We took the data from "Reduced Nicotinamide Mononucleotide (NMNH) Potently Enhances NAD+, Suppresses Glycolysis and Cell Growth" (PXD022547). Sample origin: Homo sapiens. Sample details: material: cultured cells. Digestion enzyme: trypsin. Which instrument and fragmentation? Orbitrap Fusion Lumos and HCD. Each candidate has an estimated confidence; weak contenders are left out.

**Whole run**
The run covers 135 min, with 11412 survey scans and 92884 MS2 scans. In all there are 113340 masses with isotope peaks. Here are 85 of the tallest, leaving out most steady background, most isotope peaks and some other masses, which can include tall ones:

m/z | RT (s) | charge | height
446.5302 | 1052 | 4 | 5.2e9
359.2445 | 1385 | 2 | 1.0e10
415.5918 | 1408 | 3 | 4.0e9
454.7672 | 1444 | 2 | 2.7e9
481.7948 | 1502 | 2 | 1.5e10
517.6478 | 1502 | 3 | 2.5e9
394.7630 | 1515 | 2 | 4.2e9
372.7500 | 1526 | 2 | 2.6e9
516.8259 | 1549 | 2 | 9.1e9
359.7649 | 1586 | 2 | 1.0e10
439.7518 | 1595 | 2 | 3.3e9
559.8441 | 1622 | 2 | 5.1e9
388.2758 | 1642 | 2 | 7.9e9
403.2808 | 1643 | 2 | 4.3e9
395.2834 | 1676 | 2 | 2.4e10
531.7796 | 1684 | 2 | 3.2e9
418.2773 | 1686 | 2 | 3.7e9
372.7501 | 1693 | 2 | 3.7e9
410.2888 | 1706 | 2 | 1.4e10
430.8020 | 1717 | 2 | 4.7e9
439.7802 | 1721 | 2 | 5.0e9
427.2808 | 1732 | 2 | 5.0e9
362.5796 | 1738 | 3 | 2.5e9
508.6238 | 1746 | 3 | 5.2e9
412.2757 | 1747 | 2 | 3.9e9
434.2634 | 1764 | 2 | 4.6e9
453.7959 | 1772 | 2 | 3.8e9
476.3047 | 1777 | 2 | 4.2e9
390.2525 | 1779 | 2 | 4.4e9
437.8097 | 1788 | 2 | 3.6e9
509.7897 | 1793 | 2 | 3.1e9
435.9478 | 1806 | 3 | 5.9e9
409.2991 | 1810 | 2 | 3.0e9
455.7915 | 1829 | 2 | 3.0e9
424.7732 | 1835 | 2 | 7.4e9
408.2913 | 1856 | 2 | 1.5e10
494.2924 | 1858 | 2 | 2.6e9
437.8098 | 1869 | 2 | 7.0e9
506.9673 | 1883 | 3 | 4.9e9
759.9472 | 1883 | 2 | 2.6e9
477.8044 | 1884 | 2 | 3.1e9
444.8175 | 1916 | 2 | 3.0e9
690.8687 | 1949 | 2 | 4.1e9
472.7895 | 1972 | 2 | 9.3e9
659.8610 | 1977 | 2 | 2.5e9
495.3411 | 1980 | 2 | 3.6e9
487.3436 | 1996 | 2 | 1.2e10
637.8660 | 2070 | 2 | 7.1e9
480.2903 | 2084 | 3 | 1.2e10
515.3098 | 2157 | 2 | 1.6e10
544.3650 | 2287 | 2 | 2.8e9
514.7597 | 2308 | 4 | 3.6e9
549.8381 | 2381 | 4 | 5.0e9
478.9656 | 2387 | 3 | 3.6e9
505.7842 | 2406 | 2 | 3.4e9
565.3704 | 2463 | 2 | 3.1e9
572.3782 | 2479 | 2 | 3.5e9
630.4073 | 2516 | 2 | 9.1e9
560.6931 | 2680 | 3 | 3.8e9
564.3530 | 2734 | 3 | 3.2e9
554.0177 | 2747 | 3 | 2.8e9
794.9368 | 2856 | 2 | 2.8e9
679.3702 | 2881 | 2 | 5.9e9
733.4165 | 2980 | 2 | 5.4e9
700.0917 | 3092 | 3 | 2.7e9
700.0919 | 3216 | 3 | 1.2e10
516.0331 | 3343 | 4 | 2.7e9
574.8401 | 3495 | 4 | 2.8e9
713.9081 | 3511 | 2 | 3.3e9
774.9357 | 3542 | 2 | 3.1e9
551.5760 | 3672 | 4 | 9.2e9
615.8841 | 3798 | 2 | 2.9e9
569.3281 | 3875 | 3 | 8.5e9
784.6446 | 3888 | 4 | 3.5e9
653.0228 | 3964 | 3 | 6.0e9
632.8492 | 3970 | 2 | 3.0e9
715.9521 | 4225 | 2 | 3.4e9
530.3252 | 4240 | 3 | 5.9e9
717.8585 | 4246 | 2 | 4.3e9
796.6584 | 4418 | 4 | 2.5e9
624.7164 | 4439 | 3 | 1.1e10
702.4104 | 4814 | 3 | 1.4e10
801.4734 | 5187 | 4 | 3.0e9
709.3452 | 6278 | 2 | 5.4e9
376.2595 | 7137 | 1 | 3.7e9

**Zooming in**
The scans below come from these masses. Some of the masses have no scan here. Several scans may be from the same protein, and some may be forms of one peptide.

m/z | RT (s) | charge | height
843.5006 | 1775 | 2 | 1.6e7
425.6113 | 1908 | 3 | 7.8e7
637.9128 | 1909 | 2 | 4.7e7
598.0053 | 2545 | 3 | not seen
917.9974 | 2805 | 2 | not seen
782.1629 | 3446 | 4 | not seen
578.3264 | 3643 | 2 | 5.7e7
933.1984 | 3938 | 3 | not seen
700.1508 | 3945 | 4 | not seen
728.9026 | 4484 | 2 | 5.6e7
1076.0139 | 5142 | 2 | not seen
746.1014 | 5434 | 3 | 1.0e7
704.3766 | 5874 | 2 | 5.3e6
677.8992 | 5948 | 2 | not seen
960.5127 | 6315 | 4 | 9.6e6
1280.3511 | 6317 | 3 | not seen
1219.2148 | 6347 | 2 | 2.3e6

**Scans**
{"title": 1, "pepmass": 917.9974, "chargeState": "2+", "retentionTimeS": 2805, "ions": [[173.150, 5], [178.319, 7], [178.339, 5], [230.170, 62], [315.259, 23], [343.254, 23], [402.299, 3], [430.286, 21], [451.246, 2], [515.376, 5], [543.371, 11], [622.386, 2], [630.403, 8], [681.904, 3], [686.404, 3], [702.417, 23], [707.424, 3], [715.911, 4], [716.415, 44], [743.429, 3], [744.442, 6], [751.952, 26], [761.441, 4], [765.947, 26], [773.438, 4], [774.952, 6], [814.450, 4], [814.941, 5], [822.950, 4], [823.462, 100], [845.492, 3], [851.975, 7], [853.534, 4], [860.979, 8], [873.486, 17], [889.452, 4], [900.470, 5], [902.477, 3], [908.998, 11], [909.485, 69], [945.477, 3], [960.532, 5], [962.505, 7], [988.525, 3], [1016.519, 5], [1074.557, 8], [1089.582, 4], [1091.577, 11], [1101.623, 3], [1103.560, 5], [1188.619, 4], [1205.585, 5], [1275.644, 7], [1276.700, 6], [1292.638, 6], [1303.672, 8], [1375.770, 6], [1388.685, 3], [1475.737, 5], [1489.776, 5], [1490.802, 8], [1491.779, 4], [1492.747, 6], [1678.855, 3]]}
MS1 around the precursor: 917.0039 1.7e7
ID: (+229.16)-ISLSNESNK(+229.16)VN(+0.98)GN
Reliability: high, 98%
From: Glycogen phosphorylase, liver form (PYGL, P06737)
Peak annotations: 761.441 is y5 | 962.505 is y7 | 1205.585 is y9 | 1292.638 is y10 | 1492.747 is y12 | 343.254 is b1 | 430.286 is b2 | 543.371 is b3 | 630.403 is b4 | 744.442 is b5 | 873.486 is b6 | 960.532 is b7 | 1074.557 is b8 | 716.415 is b9²⁺ | 765.947 is b10²⁺ | 823.462 is b11²⁺ | 851.975 is b12²⁺ | 945.477 is y7-NH3 | 1388.685 is y11-NH3 | 1475.737 is y12-NH3 | 814.450 is b11-H2O²⁺ | 814.941 is b11-NH3²⁺ | 315.259 is a1 | 515.376 is a3 | 845.492 is a6 | 908.998 is precursor-H2O²⁺ | 909.485 is precursor-NH3²⁺ | 686.404 is int. NK(+229.16)VN(+0.98) | 230.170 is intact tag

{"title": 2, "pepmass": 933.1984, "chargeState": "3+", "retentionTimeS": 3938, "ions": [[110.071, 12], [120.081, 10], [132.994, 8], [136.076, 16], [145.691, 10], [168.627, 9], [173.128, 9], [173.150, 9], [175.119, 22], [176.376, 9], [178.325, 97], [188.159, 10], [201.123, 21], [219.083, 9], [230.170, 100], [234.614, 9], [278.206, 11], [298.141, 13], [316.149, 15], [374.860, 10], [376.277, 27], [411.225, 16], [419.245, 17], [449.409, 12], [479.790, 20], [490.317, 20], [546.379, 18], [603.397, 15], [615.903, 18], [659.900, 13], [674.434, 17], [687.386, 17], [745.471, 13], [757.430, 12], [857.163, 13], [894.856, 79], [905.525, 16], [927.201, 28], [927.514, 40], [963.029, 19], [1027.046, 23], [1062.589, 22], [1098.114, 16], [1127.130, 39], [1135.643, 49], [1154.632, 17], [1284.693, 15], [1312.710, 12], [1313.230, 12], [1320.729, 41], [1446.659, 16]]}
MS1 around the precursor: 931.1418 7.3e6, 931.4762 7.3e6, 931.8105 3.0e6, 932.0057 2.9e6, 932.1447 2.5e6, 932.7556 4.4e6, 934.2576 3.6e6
ID: DISLVPTRQEVEAEK(+229.16)QAALNK(+229.16)
Reliability: fairly high, 90%
From: Pleckstrin homology domain-containing family A member 6 (PLEKHA6, Q9Y2H5)
Peak annotations: 376.277 is y1 | 490.317 is y2 | 603.397 is y3 | 674.434 is y4 | 745.471 is y5 | 615.903 is y7²⁺ | 1135.643 is y16²⁺ | 857.163 is y19³⁺ | 894.856 is y20³⁺ | 316.149 is b3 | 963.029 is b15²⁺ | 1027.046 is b16²⁺ | 1062.589 is b17²⁺ | 1098.114 is b18²⁺ | 1154.632 is b19²⁺ | 1127.130 is y16-NH3²⁺ | 298.141 is b3-H2O | 411.225 is b4-H2O | 201.123 is a2 | 927.201 is precursor-H2O³⁺ | 927.514 is precursor-NH3³⁺ | 687.386 is int. EAEK(+229.16) | 230.170 is intact tag

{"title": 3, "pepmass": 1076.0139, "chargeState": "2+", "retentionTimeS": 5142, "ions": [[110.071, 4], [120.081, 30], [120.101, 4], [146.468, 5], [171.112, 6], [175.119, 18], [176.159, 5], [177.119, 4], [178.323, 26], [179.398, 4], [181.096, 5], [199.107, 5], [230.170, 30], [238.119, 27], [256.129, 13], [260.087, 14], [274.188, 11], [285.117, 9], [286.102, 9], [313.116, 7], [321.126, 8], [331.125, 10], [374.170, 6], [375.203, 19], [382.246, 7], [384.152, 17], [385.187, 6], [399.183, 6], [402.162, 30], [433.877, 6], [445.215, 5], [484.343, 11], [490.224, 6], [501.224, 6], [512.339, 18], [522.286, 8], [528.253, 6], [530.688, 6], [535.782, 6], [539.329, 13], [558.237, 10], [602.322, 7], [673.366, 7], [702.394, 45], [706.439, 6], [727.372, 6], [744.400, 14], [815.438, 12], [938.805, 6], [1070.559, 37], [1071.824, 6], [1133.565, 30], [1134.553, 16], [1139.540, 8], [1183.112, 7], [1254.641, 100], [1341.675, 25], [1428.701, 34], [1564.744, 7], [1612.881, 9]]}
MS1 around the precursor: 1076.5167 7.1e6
ID: (+42.01)-MFPTGFSSPSPSAAAAAQEVR
Reliability: high, 99%
From: Isoform 2 of Cullin-4B (CUL4B, Q13620-1)
Peak annotations: 175.119 is y1 | 274.188 is y2 | 602.322 is y5 | 673.366 is y6 | 744.400 is y7 | 815.438 is y8 | 1070.559 is y11 | 535.782 is y11²⁺ | 1254.641 is y13 | 1341.675 is y14 | 1428.701 is y15 | 321.126 is b2 | 727.372 is y7-NH3 | 558.237 is b5-H2O | 171.112 is int. PT-CO | 181.096 is int. PT-H2O | 199.107 is int. PT | 238.119 is int. PTG-H2O | 256.129 is int. PTG | 120.081 is imm F

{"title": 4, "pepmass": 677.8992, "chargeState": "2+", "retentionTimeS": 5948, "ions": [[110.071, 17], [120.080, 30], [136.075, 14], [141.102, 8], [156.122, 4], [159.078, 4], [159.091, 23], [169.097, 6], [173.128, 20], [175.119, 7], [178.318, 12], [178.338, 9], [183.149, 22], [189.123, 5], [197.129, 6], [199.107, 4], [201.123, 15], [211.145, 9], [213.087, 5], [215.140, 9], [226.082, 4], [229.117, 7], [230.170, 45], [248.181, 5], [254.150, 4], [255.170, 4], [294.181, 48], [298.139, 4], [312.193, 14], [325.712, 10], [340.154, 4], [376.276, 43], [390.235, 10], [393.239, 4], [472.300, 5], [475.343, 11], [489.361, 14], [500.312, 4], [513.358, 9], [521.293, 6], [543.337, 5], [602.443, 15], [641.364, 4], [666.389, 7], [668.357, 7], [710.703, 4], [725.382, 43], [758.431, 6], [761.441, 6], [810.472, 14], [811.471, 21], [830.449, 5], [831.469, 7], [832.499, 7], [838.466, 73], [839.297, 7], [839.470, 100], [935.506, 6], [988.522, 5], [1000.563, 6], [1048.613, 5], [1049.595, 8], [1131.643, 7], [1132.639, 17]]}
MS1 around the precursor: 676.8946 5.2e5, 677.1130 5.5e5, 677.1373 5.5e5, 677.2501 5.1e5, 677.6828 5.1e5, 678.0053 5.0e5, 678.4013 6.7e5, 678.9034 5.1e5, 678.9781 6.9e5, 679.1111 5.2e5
ID: unidentified

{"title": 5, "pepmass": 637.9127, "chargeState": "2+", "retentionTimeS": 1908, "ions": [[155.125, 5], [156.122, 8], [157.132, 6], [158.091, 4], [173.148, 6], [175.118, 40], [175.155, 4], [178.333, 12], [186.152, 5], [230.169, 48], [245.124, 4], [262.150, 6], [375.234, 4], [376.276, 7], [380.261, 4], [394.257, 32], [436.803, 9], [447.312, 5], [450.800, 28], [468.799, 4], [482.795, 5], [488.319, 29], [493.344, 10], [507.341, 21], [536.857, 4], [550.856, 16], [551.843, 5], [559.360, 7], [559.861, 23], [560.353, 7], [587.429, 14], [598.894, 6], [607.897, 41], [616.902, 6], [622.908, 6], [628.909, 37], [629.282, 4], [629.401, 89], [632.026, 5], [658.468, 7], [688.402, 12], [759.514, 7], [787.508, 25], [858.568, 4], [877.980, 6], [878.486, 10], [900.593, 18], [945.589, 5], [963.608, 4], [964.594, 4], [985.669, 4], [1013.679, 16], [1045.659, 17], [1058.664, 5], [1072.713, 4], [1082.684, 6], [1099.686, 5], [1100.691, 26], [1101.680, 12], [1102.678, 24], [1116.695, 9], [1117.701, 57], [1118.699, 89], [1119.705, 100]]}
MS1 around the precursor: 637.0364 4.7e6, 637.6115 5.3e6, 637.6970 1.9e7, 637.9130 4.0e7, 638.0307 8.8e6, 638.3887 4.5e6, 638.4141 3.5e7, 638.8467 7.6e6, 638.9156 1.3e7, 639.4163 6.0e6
ID: (+229.16)-K(+229.16)AELLSR
Reliability: high, 99%
From: Anaphase-promoting complex subunit 7 (ANAPC7, Q9UJX3)
Peak annotations: 175.118 is y1 | 262.150 is y2 | 375.234 is y3 | 488.319 is y4 | 688.402 is y6 | 587.429 is b1 | 658.468 is b2 | 787.508 is b3 | 900.593 is b4 | 450.800 is b4²⁺ | 1013.679 is b5 | 507.341 is b5²⁺ | 550.856 is b6²⁺ | 158.091 is y1-NH3 | 245.124 is y2-NH3 | 1082.684 is b6-H2O | 759.514 is a3 | 628.909 is precursor-H2O²⁺ | 629.401 is precursor-NH3²⁺ | 230.169 is intact tag

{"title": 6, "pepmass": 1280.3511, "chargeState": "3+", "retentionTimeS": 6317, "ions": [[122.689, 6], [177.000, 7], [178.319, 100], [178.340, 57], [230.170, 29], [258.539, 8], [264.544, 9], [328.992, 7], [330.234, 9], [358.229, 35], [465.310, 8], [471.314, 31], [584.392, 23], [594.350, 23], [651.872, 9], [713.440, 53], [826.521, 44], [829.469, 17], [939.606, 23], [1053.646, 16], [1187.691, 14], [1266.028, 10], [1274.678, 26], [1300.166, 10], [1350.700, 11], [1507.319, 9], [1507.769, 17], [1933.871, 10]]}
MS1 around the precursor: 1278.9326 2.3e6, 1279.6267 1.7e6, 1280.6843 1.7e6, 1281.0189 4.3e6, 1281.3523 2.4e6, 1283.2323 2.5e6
ID: (+229.16)-QILEILNSTGVEYETFDILEDEEVRQGLK(+229.16)
Reliability: fairly high, 90%
From: Glutaredoxin-3 (GLRX3, O76003)
Peak annotations: 465.310 is y6²⁺ | 1187.691 is y8 | 594.350 is y8²⁺ | 651.872 is y9²⁺ | 829.469 is y12²⁺ | 358.229 is b1 | 471.314 is b2 | 584.392 is b3 | 713.440 is b4 | 826.521 is b5 | 939.606 is b6 | 1053.646 is b7 | 330.234 is a1 | 1274.678 is precursor-NH3³⁺ | 230.170 is intact tag

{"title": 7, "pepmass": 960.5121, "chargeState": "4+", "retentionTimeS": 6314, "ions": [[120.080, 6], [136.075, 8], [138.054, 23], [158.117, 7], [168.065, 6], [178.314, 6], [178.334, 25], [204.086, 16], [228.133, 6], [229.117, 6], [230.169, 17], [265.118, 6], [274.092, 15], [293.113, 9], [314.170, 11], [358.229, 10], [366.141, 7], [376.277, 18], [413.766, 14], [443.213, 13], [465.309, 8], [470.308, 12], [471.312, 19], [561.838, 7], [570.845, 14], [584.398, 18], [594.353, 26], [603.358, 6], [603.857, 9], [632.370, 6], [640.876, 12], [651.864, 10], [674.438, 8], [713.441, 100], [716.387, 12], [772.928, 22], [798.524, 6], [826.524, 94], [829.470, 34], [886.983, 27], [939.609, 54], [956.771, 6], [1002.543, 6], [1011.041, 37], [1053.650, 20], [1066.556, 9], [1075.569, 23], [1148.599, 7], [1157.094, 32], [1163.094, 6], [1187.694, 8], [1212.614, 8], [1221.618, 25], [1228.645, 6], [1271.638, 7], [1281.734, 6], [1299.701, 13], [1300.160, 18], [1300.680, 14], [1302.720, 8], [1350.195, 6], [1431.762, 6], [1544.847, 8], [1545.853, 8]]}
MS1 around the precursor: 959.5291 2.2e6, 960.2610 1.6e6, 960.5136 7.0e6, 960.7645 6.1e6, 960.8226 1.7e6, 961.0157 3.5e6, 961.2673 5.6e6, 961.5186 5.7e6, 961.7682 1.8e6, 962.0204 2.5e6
Same neutral mass as scan 6, at another charge and at about the same time. Shared peaks include that scan's b5, b6, b7, y6²⁺, y8, y8²⁺, y9²⁺ and y12²⁺.
ID: (+229.16)-QILEILNSTGVEYETFDILEDEEVRQGLK(+229.16)
Reliability: high, 99%
From: Glutaredoxin-3 (GLRX3, O76003)
Peak annotations: 376.277 is y1 | 674.438 is y4 | 465.309 is y6²⁺ | 1187.694 is y8 | 594.353 is y8²⁺ | 1302.720 is y9 | 651.864 is y9²⁺ | 1431.762 is y10 | 716.387 is y10²⁺ | 1544.847 is y11 | 772.928 is y11²⁺ | 829.470 is y12²⁺ | 886.983 is y13²⁺ | 1011.041 is y15²⁺ | 1075.569 is y16²⁺ | 1157.094 is y17²⁺ | 1221.618 is y18²⁺ | 1350.195 is y21²⁺ | 358.229 is b1 | 471.312 is b2 | 584.398 is b3 | 713.441 is b4 | 826.524 is b5 | 939.609 is b6 | 1053.650 is b7 | 1066.556 is y16-H2O²⁺ | 1212.614 is y18-H2O²⁺ | 1281.734 is b10-NH3 | 798.524 is a5 | 228.133 is int. LN | 229.117 is int. VE | 265.118 is int. EY-CO | 293.113 is int. EY | 120.080 is imm F | 136.075 is imm Y | 230.169 is intact tag | 1545.853 is y11 M+1

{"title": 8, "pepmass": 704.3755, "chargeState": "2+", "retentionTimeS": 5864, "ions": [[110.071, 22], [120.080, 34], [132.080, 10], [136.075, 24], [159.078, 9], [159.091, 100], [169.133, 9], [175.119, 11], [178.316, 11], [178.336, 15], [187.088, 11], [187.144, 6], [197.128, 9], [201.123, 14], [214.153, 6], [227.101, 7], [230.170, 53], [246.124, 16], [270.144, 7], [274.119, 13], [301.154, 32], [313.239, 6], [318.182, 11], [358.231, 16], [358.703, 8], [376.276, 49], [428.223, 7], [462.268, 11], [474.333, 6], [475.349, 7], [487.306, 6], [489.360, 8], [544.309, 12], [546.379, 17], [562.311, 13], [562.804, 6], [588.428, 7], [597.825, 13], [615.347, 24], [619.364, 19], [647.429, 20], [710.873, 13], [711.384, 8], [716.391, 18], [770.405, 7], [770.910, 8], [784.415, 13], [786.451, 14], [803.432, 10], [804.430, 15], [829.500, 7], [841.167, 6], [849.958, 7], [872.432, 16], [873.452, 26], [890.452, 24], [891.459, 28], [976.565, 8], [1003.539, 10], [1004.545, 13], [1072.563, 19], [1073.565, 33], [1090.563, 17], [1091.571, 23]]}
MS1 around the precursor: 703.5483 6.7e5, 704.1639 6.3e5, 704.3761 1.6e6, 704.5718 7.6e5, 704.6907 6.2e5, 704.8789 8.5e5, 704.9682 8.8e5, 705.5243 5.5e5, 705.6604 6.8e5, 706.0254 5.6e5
ID: (+229.16)-QWATSSLSWL
Reliability: high, 99%
From: Origin recognition complex subunit 4 (ORC4, O43929)
Peak annotations: 318.182 is y2 | 358.231 is b1 | 544.309 is b2 | 615.347 is b3 | 716.391 is b4 | 803.432 is b5 | 890.452 is b6 | 1003.539 is b7 | 1090.563 is b8 | 872.432 is b6-H2O | 1072.563 is b8-H2O | 1073.565 is b8-NH3 | 159.091 is imm W | 230.170 is intact tag

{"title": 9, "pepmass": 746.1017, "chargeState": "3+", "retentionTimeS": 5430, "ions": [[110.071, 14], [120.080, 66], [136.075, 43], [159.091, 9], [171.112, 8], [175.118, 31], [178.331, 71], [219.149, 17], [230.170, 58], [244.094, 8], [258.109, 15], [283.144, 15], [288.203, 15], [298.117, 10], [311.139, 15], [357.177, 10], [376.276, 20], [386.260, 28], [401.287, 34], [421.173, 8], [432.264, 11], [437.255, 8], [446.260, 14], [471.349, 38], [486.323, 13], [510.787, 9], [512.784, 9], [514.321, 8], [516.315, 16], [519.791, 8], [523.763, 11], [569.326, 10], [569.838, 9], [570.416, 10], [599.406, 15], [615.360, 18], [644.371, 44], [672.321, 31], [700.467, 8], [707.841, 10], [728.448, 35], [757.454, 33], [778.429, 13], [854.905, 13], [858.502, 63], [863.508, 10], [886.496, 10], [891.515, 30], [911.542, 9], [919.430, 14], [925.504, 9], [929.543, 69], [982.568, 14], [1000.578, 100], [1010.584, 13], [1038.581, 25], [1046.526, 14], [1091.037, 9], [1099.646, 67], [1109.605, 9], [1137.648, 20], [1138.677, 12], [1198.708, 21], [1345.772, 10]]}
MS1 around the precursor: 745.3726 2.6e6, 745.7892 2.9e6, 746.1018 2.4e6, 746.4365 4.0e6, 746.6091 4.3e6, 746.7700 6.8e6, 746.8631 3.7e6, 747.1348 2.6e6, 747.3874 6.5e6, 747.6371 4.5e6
ID: LK(+229.16)QEYFVVAATLQDIIR
Reliability: high, 99%
From: Glycogen phosphorylase, liver form (PYGL, P06737) (or a close relative)
Peak annotations: 175.118 is y1 | 288.203 is y2 | 401.287 is y3 | 516.315 is y4 | 644.371 is y5 | 757.454 is y6 | 858.502 is y7 | 929.543 is y8 | 1000.578 is y9 | 1099.646 is y10 | 1198.708 is y11 | 1345.772 is y12 | 471.349 is b2 | 599.406 is b3 | 728.448 is b4 | 891.515 is b5 | 446.260 is b5²⁺ | 1038.581 is b6 | 519.791 is b6²⁺ | 1137.648 is b7 | 569.326 is b7²⁺ | 982.568 is y9-H2O | 437.255 is b5-H2O²⁺ | 510.787 is b6-H2O²⁺ | 1010.584 is a6 | 171.112 is int. VA | 244.094 is int. QD | 258.109 is int. QE | 283.144 is int. YF-CO | 311.139 is int. YF | 357.177 is int. LQD | 421.173 is int. QEY | 486.323 is int. K(+229.16)Q | 778.429 is int. K(+229.16)QEY | 120.080 is imm F | 136.075 is imm Y | 230.170 is intact tag

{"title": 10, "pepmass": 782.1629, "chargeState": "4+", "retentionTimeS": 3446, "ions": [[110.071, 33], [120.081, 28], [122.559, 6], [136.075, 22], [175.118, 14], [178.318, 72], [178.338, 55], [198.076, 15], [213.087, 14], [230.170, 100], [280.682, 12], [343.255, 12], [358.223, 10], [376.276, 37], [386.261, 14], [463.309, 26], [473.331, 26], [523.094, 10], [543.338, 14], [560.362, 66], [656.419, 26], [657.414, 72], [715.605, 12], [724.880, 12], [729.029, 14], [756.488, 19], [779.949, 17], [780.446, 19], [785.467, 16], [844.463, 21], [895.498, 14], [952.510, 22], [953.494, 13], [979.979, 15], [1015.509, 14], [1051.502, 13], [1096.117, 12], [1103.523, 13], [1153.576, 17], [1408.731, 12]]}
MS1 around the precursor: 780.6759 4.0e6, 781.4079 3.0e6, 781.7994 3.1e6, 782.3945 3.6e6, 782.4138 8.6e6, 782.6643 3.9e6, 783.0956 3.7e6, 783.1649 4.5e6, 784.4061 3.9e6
ID: (+229.16)-LEAIEDDSVK(+229.16)ETDSSSASAATPSK(+229.16)
Reliability: fairly high, 90%
From: Ubiquitin carboxyl-terminal hydrolase 14 (USP14, P54578)
Peak annotations: 376.276 is y1 | 463.309 is y2 | 560.362 is y3 | 280.682 is y3²⁺ | 343.255 is b1 | 543.338 is b3 | 656.419 is b4 | 785.467 is b5 | 1015.509 is b7 | 779.949 is b10²⁺ | 844.463 is b11²⁺ | 952.510 is b13²⁺ | 1153.576 is b18-NH3²⁺ | 230.170 is intact tag | 780.446 is b10²⁺ M+1

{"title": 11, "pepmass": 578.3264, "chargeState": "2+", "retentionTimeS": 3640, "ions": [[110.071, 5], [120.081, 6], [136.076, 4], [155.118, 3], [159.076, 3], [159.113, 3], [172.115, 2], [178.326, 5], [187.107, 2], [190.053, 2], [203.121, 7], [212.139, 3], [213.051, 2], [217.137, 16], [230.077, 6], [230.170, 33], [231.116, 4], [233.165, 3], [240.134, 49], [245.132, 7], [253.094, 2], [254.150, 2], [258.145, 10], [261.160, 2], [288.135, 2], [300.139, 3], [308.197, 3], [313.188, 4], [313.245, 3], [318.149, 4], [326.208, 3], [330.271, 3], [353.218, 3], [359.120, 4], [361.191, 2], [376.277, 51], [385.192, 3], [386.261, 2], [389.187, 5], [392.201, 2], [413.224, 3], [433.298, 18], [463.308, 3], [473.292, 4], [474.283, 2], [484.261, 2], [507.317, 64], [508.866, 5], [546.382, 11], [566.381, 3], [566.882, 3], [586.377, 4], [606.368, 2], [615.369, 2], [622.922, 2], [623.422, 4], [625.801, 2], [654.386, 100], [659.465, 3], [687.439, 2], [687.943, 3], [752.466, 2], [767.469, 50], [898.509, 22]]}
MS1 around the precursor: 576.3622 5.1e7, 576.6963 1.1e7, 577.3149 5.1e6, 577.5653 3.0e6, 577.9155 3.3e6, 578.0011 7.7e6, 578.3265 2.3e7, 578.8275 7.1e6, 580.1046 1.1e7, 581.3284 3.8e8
ID: ASVMLFMK(+229.16)
Reliability: high, 99%
From: Glutaredoxin-3 (GLRX3, O76003)
Peak annotations: 376.277 is y1 | 507.317 is y2 | 654.386 is y3 | 767.469 is y4 | 898.509 is y5 | 159.076 is b2 | 258.145 is b3 | 389.187 is b4 | 240.134 is b3-H2O | 484.261 is b5-H2O | 361.191 is a4 | 159.113 is int. SV-CO | 187.107 is int. SV | 203.121 is int. VM-CO | 217.137 is int. ML-CO | 231.116 is int. VM | 233.165 is int. LF-CO | 245.132 is int. ML | 261.160 is int. LF | 300.139 is int. SVM-H2O | 318.149 is int. SVM | 392.201 is int. MLF | 120.081 is imm F | 230.170 is intact tag

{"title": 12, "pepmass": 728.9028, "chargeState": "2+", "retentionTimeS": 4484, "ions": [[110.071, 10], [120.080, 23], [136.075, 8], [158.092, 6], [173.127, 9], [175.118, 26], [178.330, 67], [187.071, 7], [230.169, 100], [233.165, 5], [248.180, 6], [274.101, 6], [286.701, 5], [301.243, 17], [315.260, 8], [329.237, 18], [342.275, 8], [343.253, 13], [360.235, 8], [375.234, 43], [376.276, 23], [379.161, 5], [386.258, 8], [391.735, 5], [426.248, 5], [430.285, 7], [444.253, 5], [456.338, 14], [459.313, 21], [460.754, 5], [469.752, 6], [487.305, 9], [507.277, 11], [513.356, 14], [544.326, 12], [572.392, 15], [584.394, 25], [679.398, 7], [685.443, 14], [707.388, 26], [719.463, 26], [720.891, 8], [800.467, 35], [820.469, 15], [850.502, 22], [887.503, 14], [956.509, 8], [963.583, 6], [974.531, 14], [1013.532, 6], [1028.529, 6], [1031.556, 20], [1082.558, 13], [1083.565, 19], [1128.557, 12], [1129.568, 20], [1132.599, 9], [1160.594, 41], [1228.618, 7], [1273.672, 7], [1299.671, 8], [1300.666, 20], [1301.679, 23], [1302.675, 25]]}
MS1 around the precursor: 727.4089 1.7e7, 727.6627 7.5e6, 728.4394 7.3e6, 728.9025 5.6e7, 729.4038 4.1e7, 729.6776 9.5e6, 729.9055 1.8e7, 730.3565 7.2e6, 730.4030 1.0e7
ID: (+229.16)-VTNYIFDSLR
Reliability: high, 99%
From: TBC1 domain family member 15 (TBC1D15, Q8TC07)
Peak annotations: 175.118 is y1 | 375.234 is y3 | 1128.557 is y9 | 329.237 is b1 | 430.285 is b2 | 544.326 is b3 | 707.388 is b4 | 820.469 is b5 | 1082.558 is b7 | 158.092 is y1-NH3 | 301.243 is a1 | 679.398 is a4 | 379.161 is int. TNY | 120.080 is imm F | 136.075 is imm Y | 230.169 is intact tag

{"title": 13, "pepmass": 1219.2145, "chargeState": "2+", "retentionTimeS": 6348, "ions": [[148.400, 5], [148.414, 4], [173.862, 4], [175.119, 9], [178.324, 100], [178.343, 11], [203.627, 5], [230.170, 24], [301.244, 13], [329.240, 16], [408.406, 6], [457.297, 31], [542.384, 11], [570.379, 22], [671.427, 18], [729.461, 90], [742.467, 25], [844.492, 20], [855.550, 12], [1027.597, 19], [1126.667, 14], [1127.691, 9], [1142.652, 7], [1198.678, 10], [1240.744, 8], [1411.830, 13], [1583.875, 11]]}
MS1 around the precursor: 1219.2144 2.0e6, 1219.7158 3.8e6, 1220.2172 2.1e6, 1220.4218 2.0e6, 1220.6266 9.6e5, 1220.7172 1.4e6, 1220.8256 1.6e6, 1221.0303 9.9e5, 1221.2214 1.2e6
ID: (+229.16)-VQITAIGDVLGPSIN(+0.98)GLASLIR
Reliability: fairly high, 90%
From: CD109 antigen (CD109, Q6YHK3)
Peak annotations: 175.119 is y1 | 729.461 is y7 | 844.492 is y8 | 1198.678 is y12 | 329.240 is b1 | 457.297 is b2 | 570.379 is b3 | 671.427 is b4 | 742.467 is b5 | 855.550 is b6 | 1027.597 is b8 | 1126.667 is b9 | 301.244 is a1 | 542.384 is a3 | 230.170 is intact tag

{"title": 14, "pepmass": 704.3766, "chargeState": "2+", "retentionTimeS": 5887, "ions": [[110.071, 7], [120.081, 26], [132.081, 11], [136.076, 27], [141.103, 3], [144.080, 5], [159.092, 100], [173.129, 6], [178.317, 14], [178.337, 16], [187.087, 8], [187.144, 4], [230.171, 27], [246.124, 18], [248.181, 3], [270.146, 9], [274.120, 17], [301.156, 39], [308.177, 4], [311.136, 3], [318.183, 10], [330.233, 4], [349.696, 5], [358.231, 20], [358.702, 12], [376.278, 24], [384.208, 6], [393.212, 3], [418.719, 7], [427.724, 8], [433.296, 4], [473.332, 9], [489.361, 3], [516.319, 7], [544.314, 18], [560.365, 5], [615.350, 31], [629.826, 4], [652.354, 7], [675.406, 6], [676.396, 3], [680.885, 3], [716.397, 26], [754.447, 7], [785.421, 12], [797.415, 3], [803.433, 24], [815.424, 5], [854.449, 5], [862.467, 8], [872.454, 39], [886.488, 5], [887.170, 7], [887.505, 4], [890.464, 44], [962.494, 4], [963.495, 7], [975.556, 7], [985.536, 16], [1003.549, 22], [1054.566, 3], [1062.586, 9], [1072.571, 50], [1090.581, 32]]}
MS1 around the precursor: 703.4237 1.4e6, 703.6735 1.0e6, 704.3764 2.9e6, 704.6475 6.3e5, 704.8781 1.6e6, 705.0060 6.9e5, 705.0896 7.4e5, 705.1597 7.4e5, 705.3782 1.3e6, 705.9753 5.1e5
Same precursor as scan 8 and at about the same time. The peaks in common include that scan's b2, b3, b4, b5, b6, b7, b8 and y2.
ID: (+229.16)-QWATSSLSWL
Reliability: high, 99%
From: Origin recognition complex subunit 4 (ORC4, O43929)
Peak annotations: 318.183 is y2 | 358.231 is b1 | 544.314 is b2 | 615.350 is b3 | 716.397 is b4 | 803.433 is b5 | 890.464 is b6 | 1003.549 is b7 | 1090.581 is b8 | 785.421 is b5-H2O | 872.454 is b6-H2O | 985.536 is b7-H2O | 1072.571 is b8-H2O | 330.233 is a1 | 516.319 is a2 | 862.467 is a6 | 975.556 is a7 | 1062.586 is a8 | 246.124 is int. SW-CO | 274.120 is int. SW | 159.092 is imm W | 230.171 is intact tag

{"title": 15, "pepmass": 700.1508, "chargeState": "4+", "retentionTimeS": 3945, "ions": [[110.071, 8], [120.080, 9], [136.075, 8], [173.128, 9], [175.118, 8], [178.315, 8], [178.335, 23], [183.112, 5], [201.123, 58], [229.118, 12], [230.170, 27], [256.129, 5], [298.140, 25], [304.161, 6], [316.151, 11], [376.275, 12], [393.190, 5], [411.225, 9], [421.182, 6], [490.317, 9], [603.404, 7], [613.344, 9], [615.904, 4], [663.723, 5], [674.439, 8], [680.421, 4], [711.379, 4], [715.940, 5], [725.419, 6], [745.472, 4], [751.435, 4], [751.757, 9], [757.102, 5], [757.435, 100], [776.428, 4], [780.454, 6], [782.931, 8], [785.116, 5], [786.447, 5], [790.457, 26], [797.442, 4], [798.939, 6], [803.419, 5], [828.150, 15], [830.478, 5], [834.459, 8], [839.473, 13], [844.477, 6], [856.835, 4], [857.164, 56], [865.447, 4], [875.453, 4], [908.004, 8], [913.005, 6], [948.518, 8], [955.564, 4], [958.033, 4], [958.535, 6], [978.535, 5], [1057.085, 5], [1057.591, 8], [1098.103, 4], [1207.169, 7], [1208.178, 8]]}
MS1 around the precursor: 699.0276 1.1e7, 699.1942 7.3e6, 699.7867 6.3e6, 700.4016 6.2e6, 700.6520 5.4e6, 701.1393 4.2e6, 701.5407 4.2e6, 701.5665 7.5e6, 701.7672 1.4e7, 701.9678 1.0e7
Same neutral mass as scan 2, in a different charge state and at about the same time. Recurring here: that scan's b18²⁺, y1, y2, y3, y4, y5, y7²⁺ and y19³⁺.
ID: DISLVPTRQEVEAEK(+229.16)QAALNK(+229.16)
Reliability: high, 99%
From: Pleckstrin homology domain-containing family A member 6 (PLEKHA6, Q9Y2H5)
Peak annotations: 376.275 is y1 | 490.317 is y2 | 603.404 is y3 | 674.439 is y4 | 745.472 is y5 | 615.904 is y7²⁺ | 680.421 is y8²⁺ | 715.940 is y9²⁺ | 780.454 is y10²⁺ | 958.535 is y13²⁺ | 757.435 is y16³⁺ | 790.457 is y17³⁺ | 828.150 is y18³⁺ | 857.164 is y19³⁺ | 229.118 is b2 | 316.151 is b3 | 1098.103 is b18²⁺ | 298.140 is b3-H2O | 411.225 is b4-H2O | 201.123 is a2 | 711.379 is int. PTRQEV | 230.170 is intact tag

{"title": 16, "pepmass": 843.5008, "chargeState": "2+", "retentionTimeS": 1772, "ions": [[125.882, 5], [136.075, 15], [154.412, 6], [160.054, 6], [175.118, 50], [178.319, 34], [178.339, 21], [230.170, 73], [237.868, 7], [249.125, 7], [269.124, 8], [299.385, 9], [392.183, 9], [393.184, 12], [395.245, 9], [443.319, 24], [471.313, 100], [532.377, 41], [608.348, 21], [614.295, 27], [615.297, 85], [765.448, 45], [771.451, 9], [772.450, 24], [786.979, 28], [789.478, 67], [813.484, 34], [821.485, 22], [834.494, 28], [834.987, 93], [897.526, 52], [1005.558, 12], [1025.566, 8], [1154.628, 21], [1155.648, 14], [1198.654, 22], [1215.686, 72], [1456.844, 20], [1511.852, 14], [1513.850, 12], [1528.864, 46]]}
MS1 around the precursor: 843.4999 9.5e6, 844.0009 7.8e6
ID: (+42.01)-AK(+229.16)PLTDQEK(+229.16)R
Reliability: high, 99%
From: Glycogen phosphorylase, liver form (PYGL, P06737)
Peak annotations: 175.118 is y1 | 532.377 is y2 | 789.478 is y4 | 1005.558 is y6 | 1215.686 is y8 | 608.348 is y8²⁺ | 786.979 is y9²⁺ | 471.313 is b2 | 897.526 is b6 | 1154.628 is b8 | 772.450 is y4-NH3 | 1198.654 is y8-NH3 | 443.319 is a2 | 834.494 is precursor-H2O²⁺ | 834.987 is precursor-NH3²⁺ | 230.170 is intact tag

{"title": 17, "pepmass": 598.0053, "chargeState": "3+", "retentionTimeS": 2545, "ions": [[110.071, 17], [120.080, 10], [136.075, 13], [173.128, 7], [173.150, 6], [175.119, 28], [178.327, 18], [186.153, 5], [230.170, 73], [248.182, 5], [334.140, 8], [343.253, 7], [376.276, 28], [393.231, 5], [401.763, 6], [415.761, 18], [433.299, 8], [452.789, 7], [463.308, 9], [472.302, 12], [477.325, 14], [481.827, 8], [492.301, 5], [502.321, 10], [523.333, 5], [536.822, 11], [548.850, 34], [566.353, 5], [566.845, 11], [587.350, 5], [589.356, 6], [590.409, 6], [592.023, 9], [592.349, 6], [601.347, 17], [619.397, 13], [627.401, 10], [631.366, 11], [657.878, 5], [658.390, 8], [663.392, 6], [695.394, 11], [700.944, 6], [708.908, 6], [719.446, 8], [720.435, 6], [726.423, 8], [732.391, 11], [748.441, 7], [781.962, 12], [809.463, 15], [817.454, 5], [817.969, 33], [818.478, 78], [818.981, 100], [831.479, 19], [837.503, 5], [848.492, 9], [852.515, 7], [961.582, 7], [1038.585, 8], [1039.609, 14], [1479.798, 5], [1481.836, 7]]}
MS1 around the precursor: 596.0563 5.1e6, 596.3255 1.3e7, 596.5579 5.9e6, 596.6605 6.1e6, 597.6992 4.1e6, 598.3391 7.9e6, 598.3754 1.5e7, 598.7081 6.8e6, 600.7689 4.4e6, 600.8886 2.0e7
ID: (+229.16)-VK(+229.16)MSVEEQIDR
Reliability: fairly high, 85%
From: Pleckstrin homology domain-containing family A member 6 (PLEKHA6, Q9Y2H5)
Peak annotations: 175.119 is y1 | 732.391 is y10²⁺ | 452.789 is b4²⁺ | 502.321 is b5²⁺ | 566.845 is b6²⁺ | 631.366 is b7²⁺ | 695.394 is b8²⁺ | 230.170 is intact tag
Looks chimeric with: (+229.16)-NK(+229.16)EIEELTK(+229.16) [z=3] - 376.276 is y1 | 477.325 is y2 | 590.409 is y3 | 719.446 is y4 | 848.492 is y5 | 961.582 is y6

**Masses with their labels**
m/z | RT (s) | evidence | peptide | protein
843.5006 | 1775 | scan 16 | (+42.01)-AK(+229.16)PLTDQEK(+229.16)R | PYGL
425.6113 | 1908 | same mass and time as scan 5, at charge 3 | (+229.16)-K(+229.16)AELLSR | ANAPC7
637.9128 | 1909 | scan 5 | (+229.16)-K(+229.16)AELLSR | ANAPC7
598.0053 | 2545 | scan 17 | (+229.16)-VK(+229.16)MSVEEQIDR | PLEKHA6
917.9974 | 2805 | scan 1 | (+229.16)-ISLSNESNK(+229.16)VN(+0.98)GN | PYGL
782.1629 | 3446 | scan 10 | (+229.16)-LEAIEDDSVK(+229.16)ETDSSSASAATPSK(+229.16) | USP14
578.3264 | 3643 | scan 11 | ASVMLFMK(+229.16) | GLRX3
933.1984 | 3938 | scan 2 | DISLVPTRQEVEAEK(+229.16)QAALNK(+229.16) | PLEKHA6
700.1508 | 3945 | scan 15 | DISLVPTRQEVEAEK(+229.16)QAALNK(+229.16) | PLEKHA6
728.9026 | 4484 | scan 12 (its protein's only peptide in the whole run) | (+229.16)-VTNYIFDSLR | TBC1D15 (rests on one peptide)
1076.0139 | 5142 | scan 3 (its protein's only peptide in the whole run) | (+42.01)-MFPTGFSSPSPSAAAAAQEVR | CUL4B (rests on one peptide)
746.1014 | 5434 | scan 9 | LK(+229.16)QEYFVVAATLQDIIR | PYGL (or a close relative)
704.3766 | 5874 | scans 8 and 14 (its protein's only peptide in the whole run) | (+229.16)-QWATSSLSWL | ORC4 (rests on one peptide)
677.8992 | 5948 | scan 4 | no label | -
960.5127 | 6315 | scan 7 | (+229.16)-QILEILNSTGVEYETFDILEDEEVRQGLK(+229.16) | GLRX3
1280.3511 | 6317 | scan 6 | (+229.16)-QILEILNSTGVEYETFDILEDEEVRQGLK(+229.16) | GLRX3
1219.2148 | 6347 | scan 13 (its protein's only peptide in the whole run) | (+229.16)-VQITAIGDVLGPSIN(+0.98)GLASLIR | CD109 (rests on one peptide)

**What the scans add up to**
- Scans 1, 9 and 16: 3 peptides of Glycogen phosphorylase, liver form (PYGL, P06737). These scans cover residues 2-11, 294-310 and 835-847 of its 847 residues. 1 of the peptides could also come from a close relative.
- Scans 2, 15 and 17: 2 peptides of Pleckstrin homology domain-containing family A member 6 (PLEKHA6, Q9Y2H5). These scans cover residues 747-767 and 817-827 of its 1048 residues.
- Scans 6, 7 and 11: 2 peptides of Glutaredoxin-3 (GLRX3, O76003). These scans cover residues 246-253 and 266-294 of its 335 residues.